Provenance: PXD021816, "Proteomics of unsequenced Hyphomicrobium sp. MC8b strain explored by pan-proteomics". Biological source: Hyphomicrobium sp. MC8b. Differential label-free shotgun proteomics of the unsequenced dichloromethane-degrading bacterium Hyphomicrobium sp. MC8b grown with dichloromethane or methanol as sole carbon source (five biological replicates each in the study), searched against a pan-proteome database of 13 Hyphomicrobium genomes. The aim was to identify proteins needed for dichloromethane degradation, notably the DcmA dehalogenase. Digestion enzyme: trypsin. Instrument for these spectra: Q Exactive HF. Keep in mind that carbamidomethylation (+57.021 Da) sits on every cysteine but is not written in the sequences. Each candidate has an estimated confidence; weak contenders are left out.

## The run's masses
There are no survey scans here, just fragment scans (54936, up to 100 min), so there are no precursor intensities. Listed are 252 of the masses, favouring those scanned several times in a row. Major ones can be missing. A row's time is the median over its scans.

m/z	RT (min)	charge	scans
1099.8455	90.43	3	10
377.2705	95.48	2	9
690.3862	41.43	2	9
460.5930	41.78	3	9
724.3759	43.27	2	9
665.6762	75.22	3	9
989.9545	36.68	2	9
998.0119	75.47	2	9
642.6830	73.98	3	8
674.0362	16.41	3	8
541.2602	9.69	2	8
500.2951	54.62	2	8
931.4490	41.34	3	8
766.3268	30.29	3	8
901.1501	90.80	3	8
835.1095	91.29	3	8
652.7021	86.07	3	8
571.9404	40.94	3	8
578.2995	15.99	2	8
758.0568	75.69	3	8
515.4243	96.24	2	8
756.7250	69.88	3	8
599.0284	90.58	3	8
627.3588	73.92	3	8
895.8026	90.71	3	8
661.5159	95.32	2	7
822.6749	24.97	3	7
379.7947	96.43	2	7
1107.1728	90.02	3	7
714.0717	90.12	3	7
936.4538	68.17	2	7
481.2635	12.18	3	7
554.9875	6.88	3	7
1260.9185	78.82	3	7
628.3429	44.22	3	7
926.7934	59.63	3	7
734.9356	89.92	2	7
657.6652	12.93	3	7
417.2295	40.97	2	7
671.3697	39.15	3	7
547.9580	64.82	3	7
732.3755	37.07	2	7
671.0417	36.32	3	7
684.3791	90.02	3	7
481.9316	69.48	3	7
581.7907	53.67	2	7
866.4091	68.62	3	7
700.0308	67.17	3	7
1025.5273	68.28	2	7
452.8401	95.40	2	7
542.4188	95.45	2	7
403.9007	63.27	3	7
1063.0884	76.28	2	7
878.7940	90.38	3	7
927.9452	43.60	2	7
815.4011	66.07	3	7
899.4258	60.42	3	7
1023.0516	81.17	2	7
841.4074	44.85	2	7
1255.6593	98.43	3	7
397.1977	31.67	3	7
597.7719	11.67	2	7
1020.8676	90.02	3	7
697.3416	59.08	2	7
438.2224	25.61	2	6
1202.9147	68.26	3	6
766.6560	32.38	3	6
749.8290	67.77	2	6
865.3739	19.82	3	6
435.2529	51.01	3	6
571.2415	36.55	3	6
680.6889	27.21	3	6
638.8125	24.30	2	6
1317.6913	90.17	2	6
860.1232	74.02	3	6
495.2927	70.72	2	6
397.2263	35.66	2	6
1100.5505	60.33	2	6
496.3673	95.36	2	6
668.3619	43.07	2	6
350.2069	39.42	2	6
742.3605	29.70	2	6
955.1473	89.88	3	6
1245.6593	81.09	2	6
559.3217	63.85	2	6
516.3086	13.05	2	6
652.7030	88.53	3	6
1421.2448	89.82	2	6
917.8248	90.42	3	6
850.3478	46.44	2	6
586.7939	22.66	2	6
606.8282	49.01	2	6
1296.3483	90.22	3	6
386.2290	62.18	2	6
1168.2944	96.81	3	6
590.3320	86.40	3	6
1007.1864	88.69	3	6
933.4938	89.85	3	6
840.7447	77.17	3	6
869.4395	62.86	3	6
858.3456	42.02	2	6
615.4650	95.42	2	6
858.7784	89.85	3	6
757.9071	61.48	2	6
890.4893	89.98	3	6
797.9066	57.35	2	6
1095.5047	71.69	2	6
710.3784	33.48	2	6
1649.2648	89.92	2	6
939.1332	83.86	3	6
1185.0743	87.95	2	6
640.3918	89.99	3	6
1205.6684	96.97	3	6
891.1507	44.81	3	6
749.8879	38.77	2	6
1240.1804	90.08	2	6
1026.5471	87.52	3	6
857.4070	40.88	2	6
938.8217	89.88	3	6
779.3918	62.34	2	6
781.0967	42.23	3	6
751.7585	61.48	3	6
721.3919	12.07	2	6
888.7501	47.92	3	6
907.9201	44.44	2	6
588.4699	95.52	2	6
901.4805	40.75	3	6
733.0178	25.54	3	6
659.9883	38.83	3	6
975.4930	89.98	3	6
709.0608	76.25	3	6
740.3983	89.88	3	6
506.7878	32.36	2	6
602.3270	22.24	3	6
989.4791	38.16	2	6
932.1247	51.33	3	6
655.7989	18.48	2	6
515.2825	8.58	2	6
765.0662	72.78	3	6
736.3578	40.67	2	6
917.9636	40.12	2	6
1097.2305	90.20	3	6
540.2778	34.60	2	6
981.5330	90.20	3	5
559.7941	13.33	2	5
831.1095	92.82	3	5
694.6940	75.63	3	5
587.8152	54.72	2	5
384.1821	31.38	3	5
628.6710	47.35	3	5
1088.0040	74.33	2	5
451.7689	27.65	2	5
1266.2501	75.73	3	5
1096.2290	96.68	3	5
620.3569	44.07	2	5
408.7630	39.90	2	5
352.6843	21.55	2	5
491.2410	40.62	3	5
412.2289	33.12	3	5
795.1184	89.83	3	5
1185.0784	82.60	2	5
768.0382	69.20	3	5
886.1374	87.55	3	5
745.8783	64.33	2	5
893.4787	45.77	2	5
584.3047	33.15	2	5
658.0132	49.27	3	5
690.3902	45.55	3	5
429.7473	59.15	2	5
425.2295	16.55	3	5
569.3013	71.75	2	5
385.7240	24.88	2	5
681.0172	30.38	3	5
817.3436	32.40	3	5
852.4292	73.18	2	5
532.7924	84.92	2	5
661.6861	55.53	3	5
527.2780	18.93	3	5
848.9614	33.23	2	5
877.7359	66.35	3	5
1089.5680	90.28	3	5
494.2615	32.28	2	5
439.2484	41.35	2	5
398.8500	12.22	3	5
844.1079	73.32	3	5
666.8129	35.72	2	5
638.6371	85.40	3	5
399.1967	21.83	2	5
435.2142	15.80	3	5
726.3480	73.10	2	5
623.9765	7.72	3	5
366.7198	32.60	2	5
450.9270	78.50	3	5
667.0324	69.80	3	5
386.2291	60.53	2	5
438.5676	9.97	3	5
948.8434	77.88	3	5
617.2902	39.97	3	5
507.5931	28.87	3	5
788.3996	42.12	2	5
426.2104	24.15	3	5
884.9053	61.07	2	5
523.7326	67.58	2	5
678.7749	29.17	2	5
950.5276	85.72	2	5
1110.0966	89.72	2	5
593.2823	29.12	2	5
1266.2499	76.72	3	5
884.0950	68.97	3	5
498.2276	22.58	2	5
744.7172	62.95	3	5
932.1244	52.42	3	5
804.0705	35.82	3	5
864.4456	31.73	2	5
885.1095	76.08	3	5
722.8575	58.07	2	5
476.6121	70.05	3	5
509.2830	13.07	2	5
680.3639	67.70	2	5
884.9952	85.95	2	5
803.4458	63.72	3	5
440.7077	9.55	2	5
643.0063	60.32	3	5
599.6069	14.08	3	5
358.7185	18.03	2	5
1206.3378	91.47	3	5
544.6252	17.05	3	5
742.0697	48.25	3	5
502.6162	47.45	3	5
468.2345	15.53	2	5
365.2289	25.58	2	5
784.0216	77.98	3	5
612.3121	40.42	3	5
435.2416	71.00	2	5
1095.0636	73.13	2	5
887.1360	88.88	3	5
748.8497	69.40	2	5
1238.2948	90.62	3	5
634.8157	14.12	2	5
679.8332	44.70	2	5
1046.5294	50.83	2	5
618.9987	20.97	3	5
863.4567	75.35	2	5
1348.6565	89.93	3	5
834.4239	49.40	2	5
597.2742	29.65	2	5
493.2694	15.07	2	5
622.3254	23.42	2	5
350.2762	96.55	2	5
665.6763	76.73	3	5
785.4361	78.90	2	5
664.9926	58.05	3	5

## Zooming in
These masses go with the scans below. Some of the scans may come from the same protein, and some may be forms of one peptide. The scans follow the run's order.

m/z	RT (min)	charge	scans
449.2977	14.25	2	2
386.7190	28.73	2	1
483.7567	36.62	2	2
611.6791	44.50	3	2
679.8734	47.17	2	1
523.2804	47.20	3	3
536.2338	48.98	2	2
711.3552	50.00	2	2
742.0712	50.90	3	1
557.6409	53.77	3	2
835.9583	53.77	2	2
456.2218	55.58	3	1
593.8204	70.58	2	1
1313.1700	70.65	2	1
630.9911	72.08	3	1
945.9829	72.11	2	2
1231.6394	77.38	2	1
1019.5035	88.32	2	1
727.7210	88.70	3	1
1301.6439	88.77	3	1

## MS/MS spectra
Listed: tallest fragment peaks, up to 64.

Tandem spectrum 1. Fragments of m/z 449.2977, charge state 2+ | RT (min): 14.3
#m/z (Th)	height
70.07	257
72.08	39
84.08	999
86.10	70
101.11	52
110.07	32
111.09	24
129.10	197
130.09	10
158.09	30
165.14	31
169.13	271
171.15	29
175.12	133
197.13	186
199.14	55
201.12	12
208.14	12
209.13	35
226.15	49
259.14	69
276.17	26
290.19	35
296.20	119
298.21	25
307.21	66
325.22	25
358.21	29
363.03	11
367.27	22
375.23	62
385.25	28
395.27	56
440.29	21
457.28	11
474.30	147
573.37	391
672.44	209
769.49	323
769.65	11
Proposed sequence: KPVVVVTR, 99%
From: Glyoxylate reductase (HYPDE_41643, N0BHT9, Hyphomicrobium denitrificans)
Marked peaks: Imm-P at 70.07; Imm-V at 72.08; Imm-K-NH3 at 84.08; a(1) at 101.11; y(1)-NH3 at 158.09; internal PV-CO at 169.13; internal VV-CO at 171.15; y(1) at 175.12; internal PV at 197.13; internal VV at 199.14; internal VT at 201.12; b(2)-H2O at 208.14; b(2)-NH3 at 209.13; b(2) at 226.15; y(2)-NH3 at 259.14; y(2) at 276.17; internal PVV at 296.20; internal VVV at 298.21; b(3)-H2O at 307.21; b(3) at 325.22; y(3)-NH3 at 358.21; y(3) at 375.23; y(7)(2+) at 385.25; internal PVVV at 395.27; precursor-H2O(2+) at 440.29; y(4)-NH3 at 457.28; y(4) at 474.30; y(5) at 573.37; y(6) at 672.44; y(7) at 769.49

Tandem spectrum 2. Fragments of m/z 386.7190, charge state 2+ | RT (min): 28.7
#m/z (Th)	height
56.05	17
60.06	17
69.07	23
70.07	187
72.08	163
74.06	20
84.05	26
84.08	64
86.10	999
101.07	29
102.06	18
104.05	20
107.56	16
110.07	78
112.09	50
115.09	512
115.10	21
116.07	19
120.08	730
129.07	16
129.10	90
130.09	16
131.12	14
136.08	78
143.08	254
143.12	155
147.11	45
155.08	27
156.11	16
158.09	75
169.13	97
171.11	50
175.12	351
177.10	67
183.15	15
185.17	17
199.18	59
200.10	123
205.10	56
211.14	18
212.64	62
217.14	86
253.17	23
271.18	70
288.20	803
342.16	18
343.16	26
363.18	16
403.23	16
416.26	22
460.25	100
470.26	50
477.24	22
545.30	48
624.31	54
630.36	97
Proposed sequence: AAGLGDIR, 98%
From: Glycerol-3-phosphate acyltransferase (plsY, A0A1I7N142, Hyphomicrobium facile)
Marked peaks: Imm-L/I at 86.10; internal AG-CO at 101.07; Imm-R-NH3 at 112.09; a(2) at 115.09; internal AG at 129.07; b(2) at 143.08; internal GL-CO at 143.12; y(1)-NH3 at 158.09; internal GL at 171.11; y(1) at 175.12; b(3) at 200.10; y(2)-NH3 at 271.18; y(2) at 288.20; internal GLGD at 343.16; y(3) at 403.23; y(4) at 460.25; y(6) at 630.36

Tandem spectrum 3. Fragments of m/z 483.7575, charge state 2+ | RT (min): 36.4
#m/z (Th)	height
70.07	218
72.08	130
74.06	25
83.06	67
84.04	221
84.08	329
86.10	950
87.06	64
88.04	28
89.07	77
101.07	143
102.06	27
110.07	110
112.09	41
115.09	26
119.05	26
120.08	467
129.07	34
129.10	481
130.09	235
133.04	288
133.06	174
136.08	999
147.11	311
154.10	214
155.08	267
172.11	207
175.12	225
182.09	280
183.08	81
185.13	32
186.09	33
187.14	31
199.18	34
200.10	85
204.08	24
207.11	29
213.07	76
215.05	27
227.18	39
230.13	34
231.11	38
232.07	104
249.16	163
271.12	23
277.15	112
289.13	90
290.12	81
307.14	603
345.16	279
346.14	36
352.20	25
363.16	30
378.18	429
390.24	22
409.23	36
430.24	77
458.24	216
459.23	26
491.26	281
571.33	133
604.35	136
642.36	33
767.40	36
Proposed sequence: QAYLLACK, 99%
From: Polyhydroxyalkanoate synthase (SAMN04488557_1554, A0A1I7NCB3, Hyphomicrobium facile)
Marked peaks: Imm-Q-NH3 at 84.04; Imm-K-NH3 at 84.08; Imm-L/I at 86.10; a(1) at 101.07; y(1)-H2O at 129.10; y(1)-NH3 at 130.09; Imm-C(cam) at 133.04; Imm-Y at 136.08; y(1) at 147.11; a(2) at 172.11; b(2)-H2O at 182.09; b(2)-NH3 at 183.08; internal LA at 185.13; internal LL-CO at 199.18; b(2) at 200.10; internal AC-CO at 204.08; internal LL at 227.18; internal AC at 232.07; internal YL-CO at 249.16; internal YL at 277.15; y(2)-H2O at 289.13; y(2)-NH3 at 290.12; y(2) at 307.14; b(3)-H2O at 345.16; b(3)-NH3 at 346.14; b(3) at 363.16; y(3) at 378.18; internal YLL at 390.24; b(4)-H2O at 458.24; y(4) at 491.26; b(5)-H2O at 571.33; y(5) at 604.35; b(6)-H2O at 642.36; y(6) at 767.40

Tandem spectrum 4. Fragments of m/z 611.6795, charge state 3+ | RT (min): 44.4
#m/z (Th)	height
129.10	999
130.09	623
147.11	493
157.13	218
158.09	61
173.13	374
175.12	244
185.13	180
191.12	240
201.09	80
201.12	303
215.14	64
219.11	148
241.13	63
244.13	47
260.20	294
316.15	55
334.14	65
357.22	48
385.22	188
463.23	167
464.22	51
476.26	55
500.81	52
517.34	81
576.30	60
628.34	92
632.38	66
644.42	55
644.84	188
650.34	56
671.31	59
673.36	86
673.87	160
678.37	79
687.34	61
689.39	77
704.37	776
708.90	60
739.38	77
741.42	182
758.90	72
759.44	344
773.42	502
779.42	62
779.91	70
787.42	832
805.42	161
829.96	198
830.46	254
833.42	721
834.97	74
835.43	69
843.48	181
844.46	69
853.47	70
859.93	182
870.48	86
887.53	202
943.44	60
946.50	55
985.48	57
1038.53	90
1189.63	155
Proposed sequence: no reliable match

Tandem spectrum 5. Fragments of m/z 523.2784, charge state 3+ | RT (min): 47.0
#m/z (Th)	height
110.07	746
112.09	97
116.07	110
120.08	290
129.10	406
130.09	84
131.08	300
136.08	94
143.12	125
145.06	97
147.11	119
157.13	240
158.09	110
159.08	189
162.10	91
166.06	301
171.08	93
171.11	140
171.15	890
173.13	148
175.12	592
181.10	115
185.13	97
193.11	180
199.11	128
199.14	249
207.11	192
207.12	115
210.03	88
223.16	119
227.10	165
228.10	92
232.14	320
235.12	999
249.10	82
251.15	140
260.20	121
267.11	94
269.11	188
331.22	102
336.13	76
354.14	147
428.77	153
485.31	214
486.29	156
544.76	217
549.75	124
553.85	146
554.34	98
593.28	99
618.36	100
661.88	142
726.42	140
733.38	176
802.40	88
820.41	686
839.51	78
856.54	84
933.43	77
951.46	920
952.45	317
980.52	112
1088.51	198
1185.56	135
Proposed sequence: VVALPHMSSATIEGR, 99%
From: Glyoxylate reductase (HYPDE_41643, N0BHT9, Hyphomicrobium denitrificans)
Marked peaks: Imm-H at 110.07; Imm-R-NH3 at 112.09; internal SA-CO at 131.08; internal VA-CO at 143.12; internal AL-CO at 157.13; y(1)-NH3 at 158.09; internal SA at 159.08; internal VA at 171.11; a(2) at 171.15; y(1) at 175.12; y(3)(2+) at 181.10; internal AL at 185.13; b(2) at 199.14; internal PH-CO at 207.12; y(2) at 232.14; internal PH at 235.12; internal HM at 269.11; y(10)(2+) at 544.76; y(11)(2+) at 593.28; y(7) at 733.38; y(8)-H2O at 802.40; y(8) at 820.41; y(9)-H2O at 933.43; y(9) at 951.46; y(10) at 1088.51; y(11) at 1185.56

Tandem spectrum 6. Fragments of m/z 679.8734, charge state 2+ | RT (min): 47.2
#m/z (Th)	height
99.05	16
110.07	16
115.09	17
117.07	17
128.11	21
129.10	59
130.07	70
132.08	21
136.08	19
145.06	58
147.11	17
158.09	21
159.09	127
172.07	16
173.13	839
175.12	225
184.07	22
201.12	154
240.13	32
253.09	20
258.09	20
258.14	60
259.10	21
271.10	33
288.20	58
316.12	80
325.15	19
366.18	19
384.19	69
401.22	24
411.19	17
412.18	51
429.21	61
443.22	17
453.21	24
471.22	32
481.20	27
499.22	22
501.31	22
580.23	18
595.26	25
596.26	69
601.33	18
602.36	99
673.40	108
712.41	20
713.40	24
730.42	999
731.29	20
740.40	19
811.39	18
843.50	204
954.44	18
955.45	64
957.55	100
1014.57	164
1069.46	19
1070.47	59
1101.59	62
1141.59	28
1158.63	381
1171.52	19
Proposed sequence: SIGSGNIGATNVLR, 99%
From: Glycerol-3-phosphate acyltransferase (plsY, A0A1I7N142, Hyphomicrobium facile)
Marked peaks: internal GS-CO at 117.07; internal GS at 145.06; y(1)-NH3 at 158.09; internal GN at 172.07; a(2) at 173.13; y(1) at 175.12; b(2) at 201.12; b(3)-H2O at 240.13; b(3) at 258.14; internal SGN at 259.10; y(2) at 288.20; internal GSGN at 316.12; b(5)-H2O at 384.19; b(6)-NH3 at 499.22; y(4) at 501.31; y(5) at 602.36; y(6) at 673.40; y(7)-H2O at 712.41; y(7)-NH3 at 713.40; y(7) at 730.42; y(8) at 843.50; b(11)-NH3 at 955.45; y(9) at 957.55; y(10) at 1014.57; y(11) at 1101.59; y(12)-NH3 at 1141.59; y(12) at 1158.63

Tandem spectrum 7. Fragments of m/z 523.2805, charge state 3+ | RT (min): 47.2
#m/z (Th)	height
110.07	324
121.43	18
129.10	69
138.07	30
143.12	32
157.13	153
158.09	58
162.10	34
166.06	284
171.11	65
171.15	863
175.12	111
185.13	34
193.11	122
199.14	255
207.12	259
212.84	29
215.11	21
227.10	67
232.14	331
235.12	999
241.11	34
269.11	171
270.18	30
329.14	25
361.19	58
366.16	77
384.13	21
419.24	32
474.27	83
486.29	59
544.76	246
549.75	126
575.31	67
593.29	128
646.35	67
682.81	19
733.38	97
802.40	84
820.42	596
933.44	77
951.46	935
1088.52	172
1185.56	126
Same precursor as scan 5 and at about the same time. The peaks in common include that scan's y(2), y(7), y(8), y(9), y(10), y(10)(2+), y(11) and y(11)(2+).
Proposed sequence: VVALPHMSSATIEGR, 99%
From: Glyoxylate reductase (HYPDE_41643, N0BHT9, Hyphomicrobium denitrificans)
Marked peaks: Imm-H at 110.07; internal VA-CO at 143.12; internal AL-CO at 157.13; y(1)-NH3 at 158.09; internal VA at 171.11; a(2) at 171.15; y(1) at 175.12; internal AL at 185.13; b(2) at 199.14; internal PH-CO at 207.12; y(2)-NH3 at 215.11; y(2) at 232.14; internal PH at 235.12; internal HM-CO at 241.11; internal HM at 269.11; b(3) at 270.18; y(3) at 361.19; internal PHM at 366.16; internal ALPH at 419.24; y(4) at 474.27; y(10)(2+) at 544.76; y(5) at 575.31; y(11)(2+) at 593.29; y(6) at 646.35; y(7) at 733.38; y(8)-H2O at 802.40; y(8) at 820.42; y(9)-H2O at 933.44; y(9) at 951.46; y(10) at 1088.52; y(11) at 1185.56

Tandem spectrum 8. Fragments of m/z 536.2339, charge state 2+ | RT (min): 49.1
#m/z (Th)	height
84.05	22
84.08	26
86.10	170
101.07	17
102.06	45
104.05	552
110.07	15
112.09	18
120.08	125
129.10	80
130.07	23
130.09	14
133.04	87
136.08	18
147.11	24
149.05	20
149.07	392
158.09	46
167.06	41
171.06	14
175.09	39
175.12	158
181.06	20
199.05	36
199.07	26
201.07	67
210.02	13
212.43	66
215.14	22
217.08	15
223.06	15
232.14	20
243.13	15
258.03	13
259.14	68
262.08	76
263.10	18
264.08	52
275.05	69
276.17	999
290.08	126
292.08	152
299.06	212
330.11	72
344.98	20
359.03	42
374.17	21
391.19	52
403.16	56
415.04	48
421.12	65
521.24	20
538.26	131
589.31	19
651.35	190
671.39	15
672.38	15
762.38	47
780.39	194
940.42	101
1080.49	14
Proposed sequence: MCELFDTR, 99%
From: Glyoxylate reductase (HYPDE_41643, N0BHT9, Hyphomicrobium denitrificans)
Marked peaks: Imm-E-H2O at 84.05; Imm-L/I at 86.10; Imm-E at 102.06; Imm-M at 104.05; Imm-R-NH3 at 112.09; Imm-F at 120.08; Imm-C(cam) at 133.04; y(1)-NH3 at 158.09; y(1) at 175.12; internal DT-H2O at 199.07; internal EL-CO at 215.14; internal DT at 217.08; internal EL at 243.13; y(2)-NH3 at 259.14; internal CE-CO at 262.08; internal FD at 263.10; a(2) at 264.08; y(2) at 276.17; internal CE at 290.08; b(2) at 292.08; y(3)-NH3 at 374.17; y(3) at 391.19; internal CEL at 403.16; b(3) at 421.12; y(4)-NH3 at 521.24; y(4) at 538.26; y(5) at 651.35; y(6)-H2O at 762.38; y(6) at 780.39; y(7) at 940.42

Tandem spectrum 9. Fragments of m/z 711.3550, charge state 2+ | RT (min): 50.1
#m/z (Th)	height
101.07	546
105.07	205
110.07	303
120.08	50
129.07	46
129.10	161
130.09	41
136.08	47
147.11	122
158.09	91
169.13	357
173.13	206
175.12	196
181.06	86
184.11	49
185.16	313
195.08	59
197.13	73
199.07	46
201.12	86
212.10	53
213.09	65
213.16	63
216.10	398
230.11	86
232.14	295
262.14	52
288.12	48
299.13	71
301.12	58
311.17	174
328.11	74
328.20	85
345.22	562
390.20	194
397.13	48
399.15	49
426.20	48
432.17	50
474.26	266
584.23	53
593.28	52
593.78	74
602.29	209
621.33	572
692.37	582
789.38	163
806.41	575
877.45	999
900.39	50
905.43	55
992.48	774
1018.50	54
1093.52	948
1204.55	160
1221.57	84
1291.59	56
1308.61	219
Proposed sequence: ISQTDANAFELGR, 99%
From: a variant or close relative of Polyhydroxyalkanoate synthase (SAMN04488557_1554, A0A1I7NCB3, Hyphomicrobium facile)
Marked peaks: Imm-Q at 101.07; Imm-F at 120.08; y(1)-NH3 at 158.09; a(2) at 173.13; y(1) at 175.12; b(2) at 201.12; internal QT-H2O at 212.10; internal SQ at 216.10; internal QT at 230.11; y(2) at 232.14; internal TDA at 288.12; b(3)-H2O at 311.17; y(3)-NH3 at 328.20; y(3) at 345.22; internal SQTD at 432.17; y(4) at 474.26; y(11)-H2O(2+) at 602.29; y(5) at 621.33; y(6) at 692.37; y(7)-NH3 at 789.38; y(7) at 806.41; y(8) at 877.45; y(9) at 992.48; y(10) at 1093.52; y(11)-NH3 at 1204.55; y(11) at 1221.57; y(12)-NH3 at 1291.59; y(12) at 1308.61

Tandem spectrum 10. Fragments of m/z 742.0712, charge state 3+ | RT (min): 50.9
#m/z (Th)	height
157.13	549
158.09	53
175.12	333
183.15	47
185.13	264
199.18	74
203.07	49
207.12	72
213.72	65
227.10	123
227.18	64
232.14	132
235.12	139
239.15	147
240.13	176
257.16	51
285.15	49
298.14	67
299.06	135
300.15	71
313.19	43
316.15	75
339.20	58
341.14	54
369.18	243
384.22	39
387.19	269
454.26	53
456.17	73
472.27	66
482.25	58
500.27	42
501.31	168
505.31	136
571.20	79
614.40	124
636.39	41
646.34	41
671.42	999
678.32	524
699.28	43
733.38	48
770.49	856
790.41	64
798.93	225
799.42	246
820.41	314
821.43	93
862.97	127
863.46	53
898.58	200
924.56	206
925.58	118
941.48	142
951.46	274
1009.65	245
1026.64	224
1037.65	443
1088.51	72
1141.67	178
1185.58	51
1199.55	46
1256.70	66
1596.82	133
Proposed sequence: LLASDRVVALPHMSSATIEGR selected as M+1, 99%
From: Glyoxylate reductase (HYPDE_41643, N0BHT9, Hyphomicrobium denitrificans)
Marked peaks: y(1)-NH3 at 158.09; y(1) at 175.12; a(2) at 199.18; b(2) at 227.18; y(2) at 232.14; b(9)-H2O(2+) at 454.26; a(5) at 472.27; b(5)-H2O at 482.25; b(5) at 500.27; y(6) at 646.34; y(7) at 733.38; y(8) at 820.41; y(9) at 951.46; y(10) at 1088.51
Likely also present: ALDSLKPENDDQKVGINIVR/3 at m/z 742.07, with b(2) at 185.13; b(3) at 300.15; b(4) at 387.19; y(4) at 501.31; y(5) at 614.40; y(6) at 671.42; y(7) at 770.49; y(8) at 898.58; y(9) at 1026.64; y(10) at 1141.67; y(11) at 1256.70; y(14) at 1596.82

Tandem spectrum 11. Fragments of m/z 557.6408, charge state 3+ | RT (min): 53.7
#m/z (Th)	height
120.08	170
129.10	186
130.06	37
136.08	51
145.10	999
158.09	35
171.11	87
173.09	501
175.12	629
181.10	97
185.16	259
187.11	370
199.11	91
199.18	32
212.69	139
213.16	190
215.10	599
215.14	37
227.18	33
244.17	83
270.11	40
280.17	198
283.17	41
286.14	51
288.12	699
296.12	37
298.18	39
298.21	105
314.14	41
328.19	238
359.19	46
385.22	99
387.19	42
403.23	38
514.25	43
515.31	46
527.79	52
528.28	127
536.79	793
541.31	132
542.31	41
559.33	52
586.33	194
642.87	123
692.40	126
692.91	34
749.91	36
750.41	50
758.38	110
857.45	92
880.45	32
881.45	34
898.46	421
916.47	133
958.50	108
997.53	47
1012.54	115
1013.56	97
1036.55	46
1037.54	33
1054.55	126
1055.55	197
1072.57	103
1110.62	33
Proposed sequence: TADVLVPTVTDRIDR, 99%
From: a variant or close relative of Glyoxylate reductase (HYPDE_41643, N0BHT9, Hyphomicrobium denitrificans)
Marked peaks: a(2) at 145.10; y(1)-NH3 at 158.09; internal PT-CO at 171.11; b(2) at 173.09; y(1) at 175.12; internal PT-H2O at 181.10; internal VL-CO at 185.16; internal DV-CO at 187.11; internal PT at 199.11; internal VL at 213.16; internal DV at 215.10; b(3)-H2O at 270.11; y(4)(2+) at 280.17; internal ADV at 286.14; b(3) at 288.12; internal VPT at 298.18; internal DVL at 328.19; a(4) at 359.19; y(3)-H2O at 385.22; b(4) at 387.19; y(3) at 403.23; internal PTVTD at 514.25; y(9)-H2O(2+) at 527.79; y(9)-NH3(2+) at 528.28; y(9)(2+) at 536.79; y(4)-NH3 at 542.31; y(4) at 559.33; y(10)(2+) at 586.33; y(11)(2+) at 642.87; y(12)(2+) at 692.40; y(13)(2+) at 749.91; y(13)(2+)+i at 750.41; y(6)-NH3 at 758.38; y(7)-NH3 at 857.45; y(8)-NH3 at 958.50; y(9)-NH3 at 1055.55; y(9) at 1072.57

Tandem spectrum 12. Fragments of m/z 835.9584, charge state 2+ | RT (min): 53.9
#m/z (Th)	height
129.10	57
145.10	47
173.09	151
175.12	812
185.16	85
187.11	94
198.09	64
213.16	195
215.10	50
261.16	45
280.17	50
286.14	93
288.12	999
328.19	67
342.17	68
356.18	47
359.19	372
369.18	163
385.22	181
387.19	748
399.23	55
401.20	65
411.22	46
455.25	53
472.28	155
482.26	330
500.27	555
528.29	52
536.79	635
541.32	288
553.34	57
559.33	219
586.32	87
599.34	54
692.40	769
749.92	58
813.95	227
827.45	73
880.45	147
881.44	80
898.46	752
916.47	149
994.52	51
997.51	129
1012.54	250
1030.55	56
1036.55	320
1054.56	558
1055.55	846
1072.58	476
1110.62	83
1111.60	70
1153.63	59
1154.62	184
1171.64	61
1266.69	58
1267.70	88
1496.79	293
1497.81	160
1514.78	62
Same neutral mass as scan 11, in a different charge state and at about the same time. Recurring here: scan 11's b(4), y(1), y(4), y(9), y(9)(2+), y(10)(2+), y(12)(2+) and y(13)(2+).
Proposed sequence: TADVLVPTVTDRIDR, 99%
From: a variant or close relative of Glyoxylate reductase (HYPDE_41643, N0BHT9, Hyphomicrobium denitrificans)
Marked peaks: a(2) at 145.10; b(2) at 173.09; y(1) at 175.12; internal VL-CO at 185.16; internal DV-CO at 187.11; internal VL at 213.16; internal DV at 215.10; internal ADV at 286.14; b(3) at 288.12; internal DVL at 328.19; a(4) at 359.19; b(4)-H2O at 369.18; y(3)-H2O at 385.22; b(4) at 387.19; internal ADVL at 399.23; a(5) at 472.28; b(5)-H2O at 482.26; b(5) at 500.27; y(9)(2+) at 536.79; y(4)-H2O at 541.32; y(4) at 559.33; y(10)(2+) at 586.32; b(6) at 599.34; y(12)(2+) at 692.40; y(13)(2+) at 749.92; y(9)-H2O at 1054.56; y(9)-NH3 at 1055.55; y(9) at 1072.58; y(10)-H2O at 1153.63; y(10)-NH3 at 1154.62; y(10) at 1171.64; y(11)-NH3 at 1267.70; b(14) at 1496.79

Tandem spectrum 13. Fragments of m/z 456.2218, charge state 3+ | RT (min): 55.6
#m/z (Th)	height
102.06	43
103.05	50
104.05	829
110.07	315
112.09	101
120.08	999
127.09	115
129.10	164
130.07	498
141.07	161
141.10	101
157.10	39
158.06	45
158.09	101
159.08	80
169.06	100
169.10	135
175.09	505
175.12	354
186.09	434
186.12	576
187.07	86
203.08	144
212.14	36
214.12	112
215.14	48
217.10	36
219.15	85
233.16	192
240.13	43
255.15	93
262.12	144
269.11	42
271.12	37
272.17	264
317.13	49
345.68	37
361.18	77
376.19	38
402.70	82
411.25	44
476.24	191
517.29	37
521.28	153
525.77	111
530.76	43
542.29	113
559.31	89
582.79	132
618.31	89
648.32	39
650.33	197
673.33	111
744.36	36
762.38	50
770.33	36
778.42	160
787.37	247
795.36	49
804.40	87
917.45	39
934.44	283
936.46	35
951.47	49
Proposed sequence: MANVFNMMRPR, 99%
From: Polyhydroxyalkanoate synthase (SAMN04488557_1554, A0A1I7NCB3, Hyphomicrobium facile)
Marked peaks: Imm-M at 104.05; Imm-R-NH3 at 112.09; Imm-F at 120.08; y(1)-NH3 at 158.09; a(2) at 175.09; y(1) at 175.12; internal AN at 186.09; internal NV-CO at 186.12; b(2) at 203.08; internal NV at 214.12; y(2)-NH3 at 255.15; internal FN at 262.12; y(2) at 272.17; b(3) at 317.13; y(5)(2+) at 345.68; internal NVF at 361.18; y(6)(2+) at 402.70; y(3)-NH3 at 411.25; y(7)(2+) at 476.24; y(8)(2+) at 525.77; y(4)-NH3 at 542.29; y(4) at 559.31; y(9)(2+) at 582.79; y(10)(2+) at 618.31; y(5)-NH3 at 673.33; y(6)-NH3 at 787.37; y(6) at 804.40; y(7)-NH3 at 934.44; y(7) at 951.47

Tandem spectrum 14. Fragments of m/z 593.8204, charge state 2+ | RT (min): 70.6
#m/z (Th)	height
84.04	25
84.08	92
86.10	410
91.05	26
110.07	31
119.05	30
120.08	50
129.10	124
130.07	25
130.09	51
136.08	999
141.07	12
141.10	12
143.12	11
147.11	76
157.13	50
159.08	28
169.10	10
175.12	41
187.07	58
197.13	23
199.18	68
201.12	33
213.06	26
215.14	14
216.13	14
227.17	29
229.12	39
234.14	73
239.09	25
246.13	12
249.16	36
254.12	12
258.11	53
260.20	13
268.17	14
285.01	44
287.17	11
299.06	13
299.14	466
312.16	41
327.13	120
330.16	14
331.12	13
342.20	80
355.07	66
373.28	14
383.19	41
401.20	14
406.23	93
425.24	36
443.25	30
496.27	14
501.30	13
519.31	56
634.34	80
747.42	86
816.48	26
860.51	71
Proposed sequence: YYILDLTASK, 99%
From: Polyhydroxyalkanoate synthase (SAMN04488557_1554, A0A1I7NCB3, Hyphomicrobium facile)
Marked peaks: Imm-K-NH3 at 84.08; Imm-L/I at 86.10; y(1)-H2O at 129.10; y(1)-NH3 at 130.09; Imm-Y at 136.08; internal AS-H2O at 141.07; y(1) at 147.11; internal AS at 159.08; internal LT-H2O at 197.13; internal IL-CO at 199.18; internal LD-CO at 201.12; internal LT at 215.14; y(2)-H2O at 216.13; internal IL at 227.17; internal LD at 229.12; y(2) at 234.14; y(3)-H2O at 287.17; a(2) at 299.14; internal DLT-H2O at 312.16; b(2) at 327.13; internal DLT at 330.16; internal ILD at 342.20; internal DLTA at 401.20; y(4) at 406.23; internal LDLT at 443.25; y(5)-H2O at 501.30; y(5) at 519.31; y(6) at 634.34; y(7) at 747.42; y(8) at 860.51

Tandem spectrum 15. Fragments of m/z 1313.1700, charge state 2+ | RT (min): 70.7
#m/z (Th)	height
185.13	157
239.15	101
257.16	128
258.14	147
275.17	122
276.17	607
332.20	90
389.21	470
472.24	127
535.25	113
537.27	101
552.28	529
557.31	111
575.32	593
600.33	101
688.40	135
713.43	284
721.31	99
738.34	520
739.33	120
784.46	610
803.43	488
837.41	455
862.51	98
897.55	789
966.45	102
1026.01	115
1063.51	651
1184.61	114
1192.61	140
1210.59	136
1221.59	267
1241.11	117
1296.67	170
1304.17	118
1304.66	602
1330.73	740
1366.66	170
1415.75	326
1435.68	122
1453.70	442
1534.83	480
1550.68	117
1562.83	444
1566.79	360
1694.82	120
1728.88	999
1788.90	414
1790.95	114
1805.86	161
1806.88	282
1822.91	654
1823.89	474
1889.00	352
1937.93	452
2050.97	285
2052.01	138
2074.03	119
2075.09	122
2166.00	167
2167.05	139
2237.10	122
Proposed sequence: AIFKDIDQQLSRFPEVGEYNQK, 99%
Marked peaks: b(2) at 185.13; y(2)-H2O at 257.16; y(2)-NH3 at 258.14; y(2) at 275.17; internal FK at 276.17; b(3) at 332.20; y(3) at 389.21; internal KDID at 472.24; y(4)-NH3 at 535.25; y(4) at 552.28; b(5)-H2O at 557.31; b(5) at 575.32; b(6) at 688.40; y(6)-NH3 at 721.31; y(6) at 738.34; b(7) at 803.43; y(7) at 837.41; y(8) at 966.45; y(17)(2+) at 1026.01; y(9) at 1063.51; y(10) at 1210.59; precursor-H2O(2+) at 1304.17; precursor-NH3(2+) at 1304.66; y(11) at 1366.66; b(12) at 1415.75; y(12)-H2O at 1435.68; y(12) at 1453.70; a(13) at 1534.83; b(13) at 1562.83; y(13) at 1566.79; y(14) at 1694.82; b(15) at 1788.90; y(15)-NH3 at 1805.86; y(15) at 1822.91; y(16) at 1937.93; b(18) at 2074.03; y(18) at 2166.00; b(19) at 2237.10

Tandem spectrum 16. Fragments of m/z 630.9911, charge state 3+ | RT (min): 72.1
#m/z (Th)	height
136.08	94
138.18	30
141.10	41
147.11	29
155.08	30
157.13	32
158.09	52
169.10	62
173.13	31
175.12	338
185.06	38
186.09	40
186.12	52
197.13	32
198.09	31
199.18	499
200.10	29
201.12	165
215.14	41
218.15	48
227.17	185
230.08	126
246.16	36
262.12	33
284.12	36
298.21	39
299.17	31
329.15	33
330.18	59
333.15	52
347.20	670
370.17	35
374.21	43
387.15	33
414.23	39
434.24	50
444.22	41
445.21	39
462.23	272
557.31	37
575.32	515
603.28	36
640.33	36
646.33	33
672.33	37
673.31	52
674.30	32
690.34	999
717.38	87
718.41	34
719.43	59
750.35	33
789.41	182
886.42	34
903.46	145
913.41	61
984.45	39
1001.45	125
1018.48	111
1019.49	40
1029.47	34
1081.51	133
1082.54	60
Proposed sequence: LIANFGTGVDNVDLDTAR, 99%
From: Glyoxylate reductase (HYPDE_41643, N0BHT9, Hyphomicrobium denitrificans)
Marked peaks: y(1)-NH3 at 158.09; y(1) at 175.12; internal AN at 186.09; a(2) at 199.18; b(2) at 227.17; internal DN at 230.08; y(2) at 246.16; internal NF at 262.12; b(3) at 298.21; internal IAN at 299.17; internal VDN at 329.15; y(3)-NH3 at 330.18; internal ANF at 333.15; y(3) at 347.20; y(4)-H2O at 444.22; y(4)-NH3 at 445.21; y(4) at 462.23; y(5)-H2O at 557.31; y(5) at 575.32; y(6)-H2O at 672.33; y(6)-NH3 at 673.31; y(6) at 690.34; y(7) at 789.41; y(8) at 903.46; y(9)-NH3 at 1001.45; y(9) at 1018.48
Likely also present: VTQAVITVPAYFNDAQR/3 at m/z 631.67, with b(2) at 201.12; y(3) at 374.21; y(6) at 750.35; y(7) at 913.41; y(8) at 984.45; y(9) at 1081.51

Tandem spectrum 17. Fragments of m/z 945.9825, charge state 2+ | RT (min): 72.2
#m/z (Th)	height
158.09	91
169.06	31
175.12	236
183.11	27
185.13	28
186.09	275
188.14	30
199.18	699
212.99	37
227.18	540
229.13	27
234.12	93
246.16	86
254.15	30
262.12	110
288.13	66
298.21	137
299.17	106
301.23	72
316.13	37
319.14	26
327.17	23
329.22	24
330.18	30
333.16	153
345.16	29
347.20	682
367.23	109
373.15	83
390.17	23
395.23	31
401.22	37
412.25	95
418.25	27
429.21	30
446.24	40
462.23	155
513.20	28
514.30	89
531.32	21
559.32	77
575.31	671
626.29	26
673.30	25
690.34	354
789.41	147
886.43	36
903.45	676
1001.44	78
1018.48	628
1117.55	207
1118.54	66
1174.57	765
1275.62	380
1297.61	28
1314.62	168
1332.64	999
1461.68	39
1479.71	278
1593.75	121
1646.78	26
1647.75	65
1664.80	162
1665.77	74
Same neutral mass as scan 16, in a different charge state and at about the same time. Shared peaks include that scan's y(2), y(3), y(4), y(5), y(6), y(7), y(8) and y(9).
Proposed sequence: LIANFGTGVDNVDLDTAR, 99%
From: Glyoxylate reductase (HYPDE_41643, N0BHT9, Hyphomicrobium denitrificans)
Marked peaks: y(1)-NH3 at 158.09; y(1) at 175.12; internal IA at 185.13; internal AN at 186.09; a(2) at 199.18; b(2) at 227.18; y(2)-NH3 at 229.13; internal NF-CO at 234.12; y(2) at 246.16; internal NF at 262.12; b(3) at 298.21; internal IAN at 299.17; internal NFG at 319.14; y(3)-NH3 at 330.18; internal ANF at 333.16; y(3) at 347.20; internal ANFG at 390.17; b(4)-NH3 at 395.23; b(4) at 412.25; internal IANF at 446.24; y(4) at 462.23; b(5) at 559.32; y(5) at 575.31; y(6) at 690.34; y(7) at 789.41; y(8)-NH3 at 886.43; y(8) at 903.45; y(9)-NH3 at 1001.44; y(9) at 1018.48; y(10) at 1117.55; y(11) at 1174.57; y(12) at 1275.62; y(13)-H2O at 1314.62; y(13) at 1332.64; y(14) at 1479.71; y(15) at 1593.75; y(16)-H2O at 1646.78; y(16)-NH3 at 1647.75; y(16) at 1664.80

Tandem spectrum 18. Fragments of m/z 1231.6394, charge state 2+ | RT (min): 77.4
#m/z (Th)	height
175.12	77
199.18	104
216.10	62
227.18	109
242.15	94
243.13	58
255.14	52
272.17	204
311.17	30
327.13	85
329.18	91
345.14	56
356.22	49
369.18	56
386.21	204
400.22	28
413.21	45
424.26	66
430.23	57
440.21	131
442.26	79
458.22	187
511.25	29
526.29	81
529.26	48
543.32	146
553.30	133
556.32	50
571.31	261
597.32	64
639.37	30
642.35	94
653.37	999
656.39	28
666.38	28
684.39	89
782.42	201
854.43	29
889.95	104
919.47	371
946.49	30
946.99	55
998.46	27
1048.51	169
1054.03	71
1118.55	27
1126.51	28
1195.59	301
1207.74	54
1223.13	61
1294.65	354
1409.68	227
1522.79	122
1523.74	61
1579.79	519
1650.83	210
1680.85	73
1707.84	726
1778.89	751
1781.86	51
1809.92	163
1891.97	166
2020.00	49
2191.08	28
Proposed sequence: unidentified

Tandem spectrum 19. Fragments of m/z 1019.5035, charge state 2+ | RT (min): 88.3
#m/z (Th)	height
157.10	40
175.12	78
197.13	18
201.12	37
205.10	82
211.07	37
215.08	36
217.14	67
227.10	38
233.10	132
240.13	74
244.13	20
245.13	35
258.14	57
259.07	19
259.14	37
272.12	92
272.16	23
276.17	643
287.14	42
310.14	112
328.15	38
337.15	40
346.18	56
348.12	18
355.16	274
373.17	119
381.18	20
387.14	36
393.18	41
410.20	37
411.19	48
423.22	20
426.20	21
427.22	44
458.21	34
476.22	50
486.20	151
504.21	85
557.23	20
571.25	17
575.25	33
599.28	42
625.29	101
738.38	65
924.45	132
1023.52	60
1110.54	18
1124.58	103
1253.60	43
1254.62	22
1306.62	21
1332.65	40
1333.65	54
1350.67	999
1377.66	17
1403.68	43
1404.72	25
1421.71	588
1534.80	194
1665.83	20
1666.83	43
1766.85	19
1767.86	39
Proposed sequence: DGVTMIAPETVWLSFDTR, 99%
From: Bifunctional protein GlmU (glmU, N0BC41, Hyphomicrobium denitrificans)
Marked peaks: internal GV at 157.10; y(1) at 175.12; internal VT at 201.12; internal TM-CO at 205.10; internal TM-H2O at 215.08; internal MI-CO at 217.14; internal PE at 227.10; internal TM at 233.10; internal GVT-H2O at 240.13; a(3) at 244.13; internal MI at 245.13; internal GVT at 258.14; y(2)-NH3 at 259.14; b(3) at 272.12; y(2) at 276.17; internal PET-H2O at 310.14; internal PET at 328.15; internal TMI at 346.18; b(4)-H2O at 355.16; b(4) at 373.17; internal PETV at 427.22; a(5) at 476.22; b(5)-H2O at 486.20; b(5) at 504.21; b(6)-H2O at 599.28; y(5) at 625.29; y(6) at 738.38; y(7) at 924.45; y(8) at 1023.52; y(9) at 1124.58; y(10) at 1253.60; y(11)-H2O at 1332.65; y(11)-NH3 at 1333.65; y(11) at 1350.67; y(12)-H2O at 1403.68; y(12) at 1421.71; y(13) at 1534.80; y(14) at 1665.83; y(15) at 1766.85; y(15)+i at 1767.86

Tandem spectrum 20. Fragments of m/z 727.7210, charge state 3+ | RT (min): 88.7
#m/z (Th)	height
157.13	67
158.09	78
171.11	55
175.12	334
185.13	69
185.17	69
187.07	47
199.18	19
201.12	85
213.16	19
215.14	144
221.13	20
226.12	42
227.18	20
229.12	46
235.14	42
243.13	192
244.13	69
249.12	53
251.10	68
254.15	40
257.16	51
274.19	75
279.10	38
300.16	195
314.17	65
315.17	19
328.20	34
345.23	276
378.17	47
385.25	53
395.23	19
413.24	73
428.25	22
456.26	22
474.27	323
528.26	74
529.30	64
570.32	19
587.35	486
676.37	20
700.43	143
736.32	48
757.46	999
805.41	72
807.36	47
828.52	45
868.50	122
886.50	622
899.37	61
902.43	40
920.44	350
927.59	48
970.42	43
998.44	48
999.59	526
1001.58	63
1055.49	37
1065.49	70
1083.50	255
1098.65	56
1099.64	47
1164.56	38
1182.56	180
Proposed sequence: LADKTFEDYVLEGILEAVR, 99%
From: Polyhydroxyalkanoate synthase (SAMN04488557_1554, A0A1I7NCB3, Hyphomicrobium facile)
Marked peaks: a(2) at 157.13; y(1)-NH3 at 158.09; internal GI at 171.11; y(1) at 175.12; b(2) at 185.13; internal VL-CO at 185.17; internal AD at 187.07; internal IL-CO at 199.18; internal VL at 213.16; internal LE-CO at 215.14; internal TF-CO at 221.13; internal IL at 227.18; internal LE at 243.13; internal DK at 244.13; internal TF at 249.12; internal DY-CO at 251.10; y(2)-NH3 at 257.16; y(2) at 274.19; internal DY at 279.10; b(3) at 300.16; internal LEA at 314.17; internal ADK at 315.17; y(3)-NH3 at 328.20; y(3) at 345.23; internal TFE at 378.17; internal LEGI at 413.24; b(4) at 428.25; y(4)-H2O at 456.26; y(4) at 474.27; b(5) at 529.30; y(5)-NH3 at 570.32; y(5) at 587.35; b(6) at 676.37; y(6) at 700.43; y(7) at 757.46; b(7) at 805.41; y(8)-H2O at 868.50; y(8) at 886.50; b(8)-H2O at 902.43; b(8) at 920.44; y(9) at 999.59; b(9)-H2O at 1065.49; b(9) at 1083.50; y(10) at 1098.65; b(10)-H2O at 1164.56; b(10) at 1182.56

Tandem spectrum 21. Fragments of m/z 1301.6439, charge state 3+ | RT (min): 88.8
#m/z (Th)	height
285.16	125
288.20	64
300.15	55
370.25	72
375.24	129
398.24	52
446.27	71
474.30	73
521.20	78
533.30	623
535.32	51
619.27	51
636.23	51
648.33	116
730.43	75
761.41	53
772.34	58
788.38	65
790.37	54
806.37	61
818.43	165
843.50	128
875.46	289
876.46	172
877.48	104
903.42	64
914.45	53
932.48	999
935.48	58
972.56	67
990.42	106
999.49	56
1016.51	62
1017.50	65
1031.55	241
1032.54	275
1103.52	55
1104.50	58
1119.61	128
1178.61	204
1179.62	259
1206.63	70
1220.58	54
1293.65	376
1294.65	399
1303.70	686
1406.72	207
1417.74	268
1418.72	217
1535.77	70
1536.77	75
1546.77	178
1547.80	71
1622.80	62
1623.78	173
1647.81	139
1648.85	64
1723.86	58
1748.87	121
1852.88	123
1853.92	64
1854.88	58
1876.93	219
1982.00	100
Proposed sequence: SQQDSFLPYMEDGTITLVGATTENPSFELNAAVLSR selected as M+1, 90%
From: Replication-associated recombination protein A (SAMN04488557_1595, A0A1I7NCZ0, Hyphomicrobium facile)
Marked peaks: y(3) at 375.24; y(4) at 474.30; internal PYME at 521.20; internal PYMED at 636.23; y(7) at 730.43; b(7) at 806.37; y(8) at 843.50; b(8) at 903.42; y(9) at 972.56; y(10) at 1119.61; y(11) at 1206.63; y(12) at 1303.70; y(13) at 1417.74; y(27)(2+) at 1418.72; y(14) at 1546.77; y(15) at 1647.81; y(16) at 1748.87; y(18) at 1876.93

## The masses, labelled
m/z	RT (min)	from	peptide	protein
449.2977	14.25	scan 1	KPVVVVTR	Glyoxylate reductase (N0BHT9)
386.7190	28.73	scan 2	AAGLGDIR	plsY
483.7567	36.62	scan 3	QAYLLACK	Polyhydroxyalkanoate synthase (A0A1I7NCB3)
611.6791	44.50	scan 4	unassigned	-
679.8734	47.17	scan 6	SIGSGNIGATNVLR	plsY
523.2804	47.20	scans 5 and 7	VVALPHMSSATIEGR	Glyoxylate reductase (N0BHT9)
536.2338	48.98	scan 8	MCELFDTR	Glyoxylate reductase (N0BHT9)
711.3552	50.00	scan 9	ISQTDANAFELGR	a variant or close relative of Polyhydroxyalkanoate synthase (A0A1I7NCB3)
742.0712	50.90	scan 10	LLASDRVVALPHMSSATIEGR selected as M+1	Glyoxylate reductase (N0BHT9)
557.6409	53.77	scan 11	TADVLVPTVTDRIDR	a variant or close relative of Glyoxylate reductase (N0BHT9)
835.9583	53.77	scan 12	TADVLVPTVTDRIDR	a variant or close relative of Glyoxylate reductase (N0BHT9)
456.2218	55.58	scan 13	MANVFNMMRPR	Polyhydroxyalkanoate synthase (A0A1I7NCB3)
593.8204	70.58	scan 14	YYILDLTASK	Polyhydroxyalkanoate synthase (A0A1I7NCB3)
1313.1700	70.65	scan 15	AIFKDIDQQLSRFPEVGEYNQK	-
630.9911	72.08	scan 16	LIANFGTGVDNVDLDTAR	Glyoxylate reductase (N0BHT9)
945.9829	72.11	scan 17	LIANFGTGVDNVDLDTAR	Glyoxylate reductase (N0BHT9)
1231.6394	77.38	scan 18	unassigned	-
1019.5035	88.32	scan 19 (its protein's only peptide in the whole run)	DGVTMIAPETVWLSFDTR	glmU (rests on one peptide)
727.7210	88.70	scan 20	LADKTFEDYVLEGILEAVR	Polyhydroxyalkanoate synthase (A0A1I7NCB3)
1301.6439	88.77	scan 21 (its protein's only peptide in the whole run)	SQQDSFLPYMEDGTITLVGATTENPSFELNAAVLSR selected as M+1	Replication-associated recombination protein A (A0A1I7NCZ0) (rests on one peptide)

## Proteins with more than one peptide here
- Scans 1, 5, 7, 8, 10, 11, 12, 16 and 17: 6 peptides of Glyoxylate reductase (HYPDE_41643, N0BHT9, Hyphomicrobium denitrificans) or of its close relatives.
- Scans 2 and 6: 2 peptides of Glycerol-3-phosphate acyltransferase (plsY, A0A1I7N142, Hyphomicrobium facile). These scans cover residues 41-62 of its 210 residues.
- Scans 3, 9, 13, 14 and 20: 5 peptides of Polyhydroxyalkanoate synthase (SAMN04488557_1554, A0A1I7NCB3, Hyphomicrobium facile) or of its close relatives.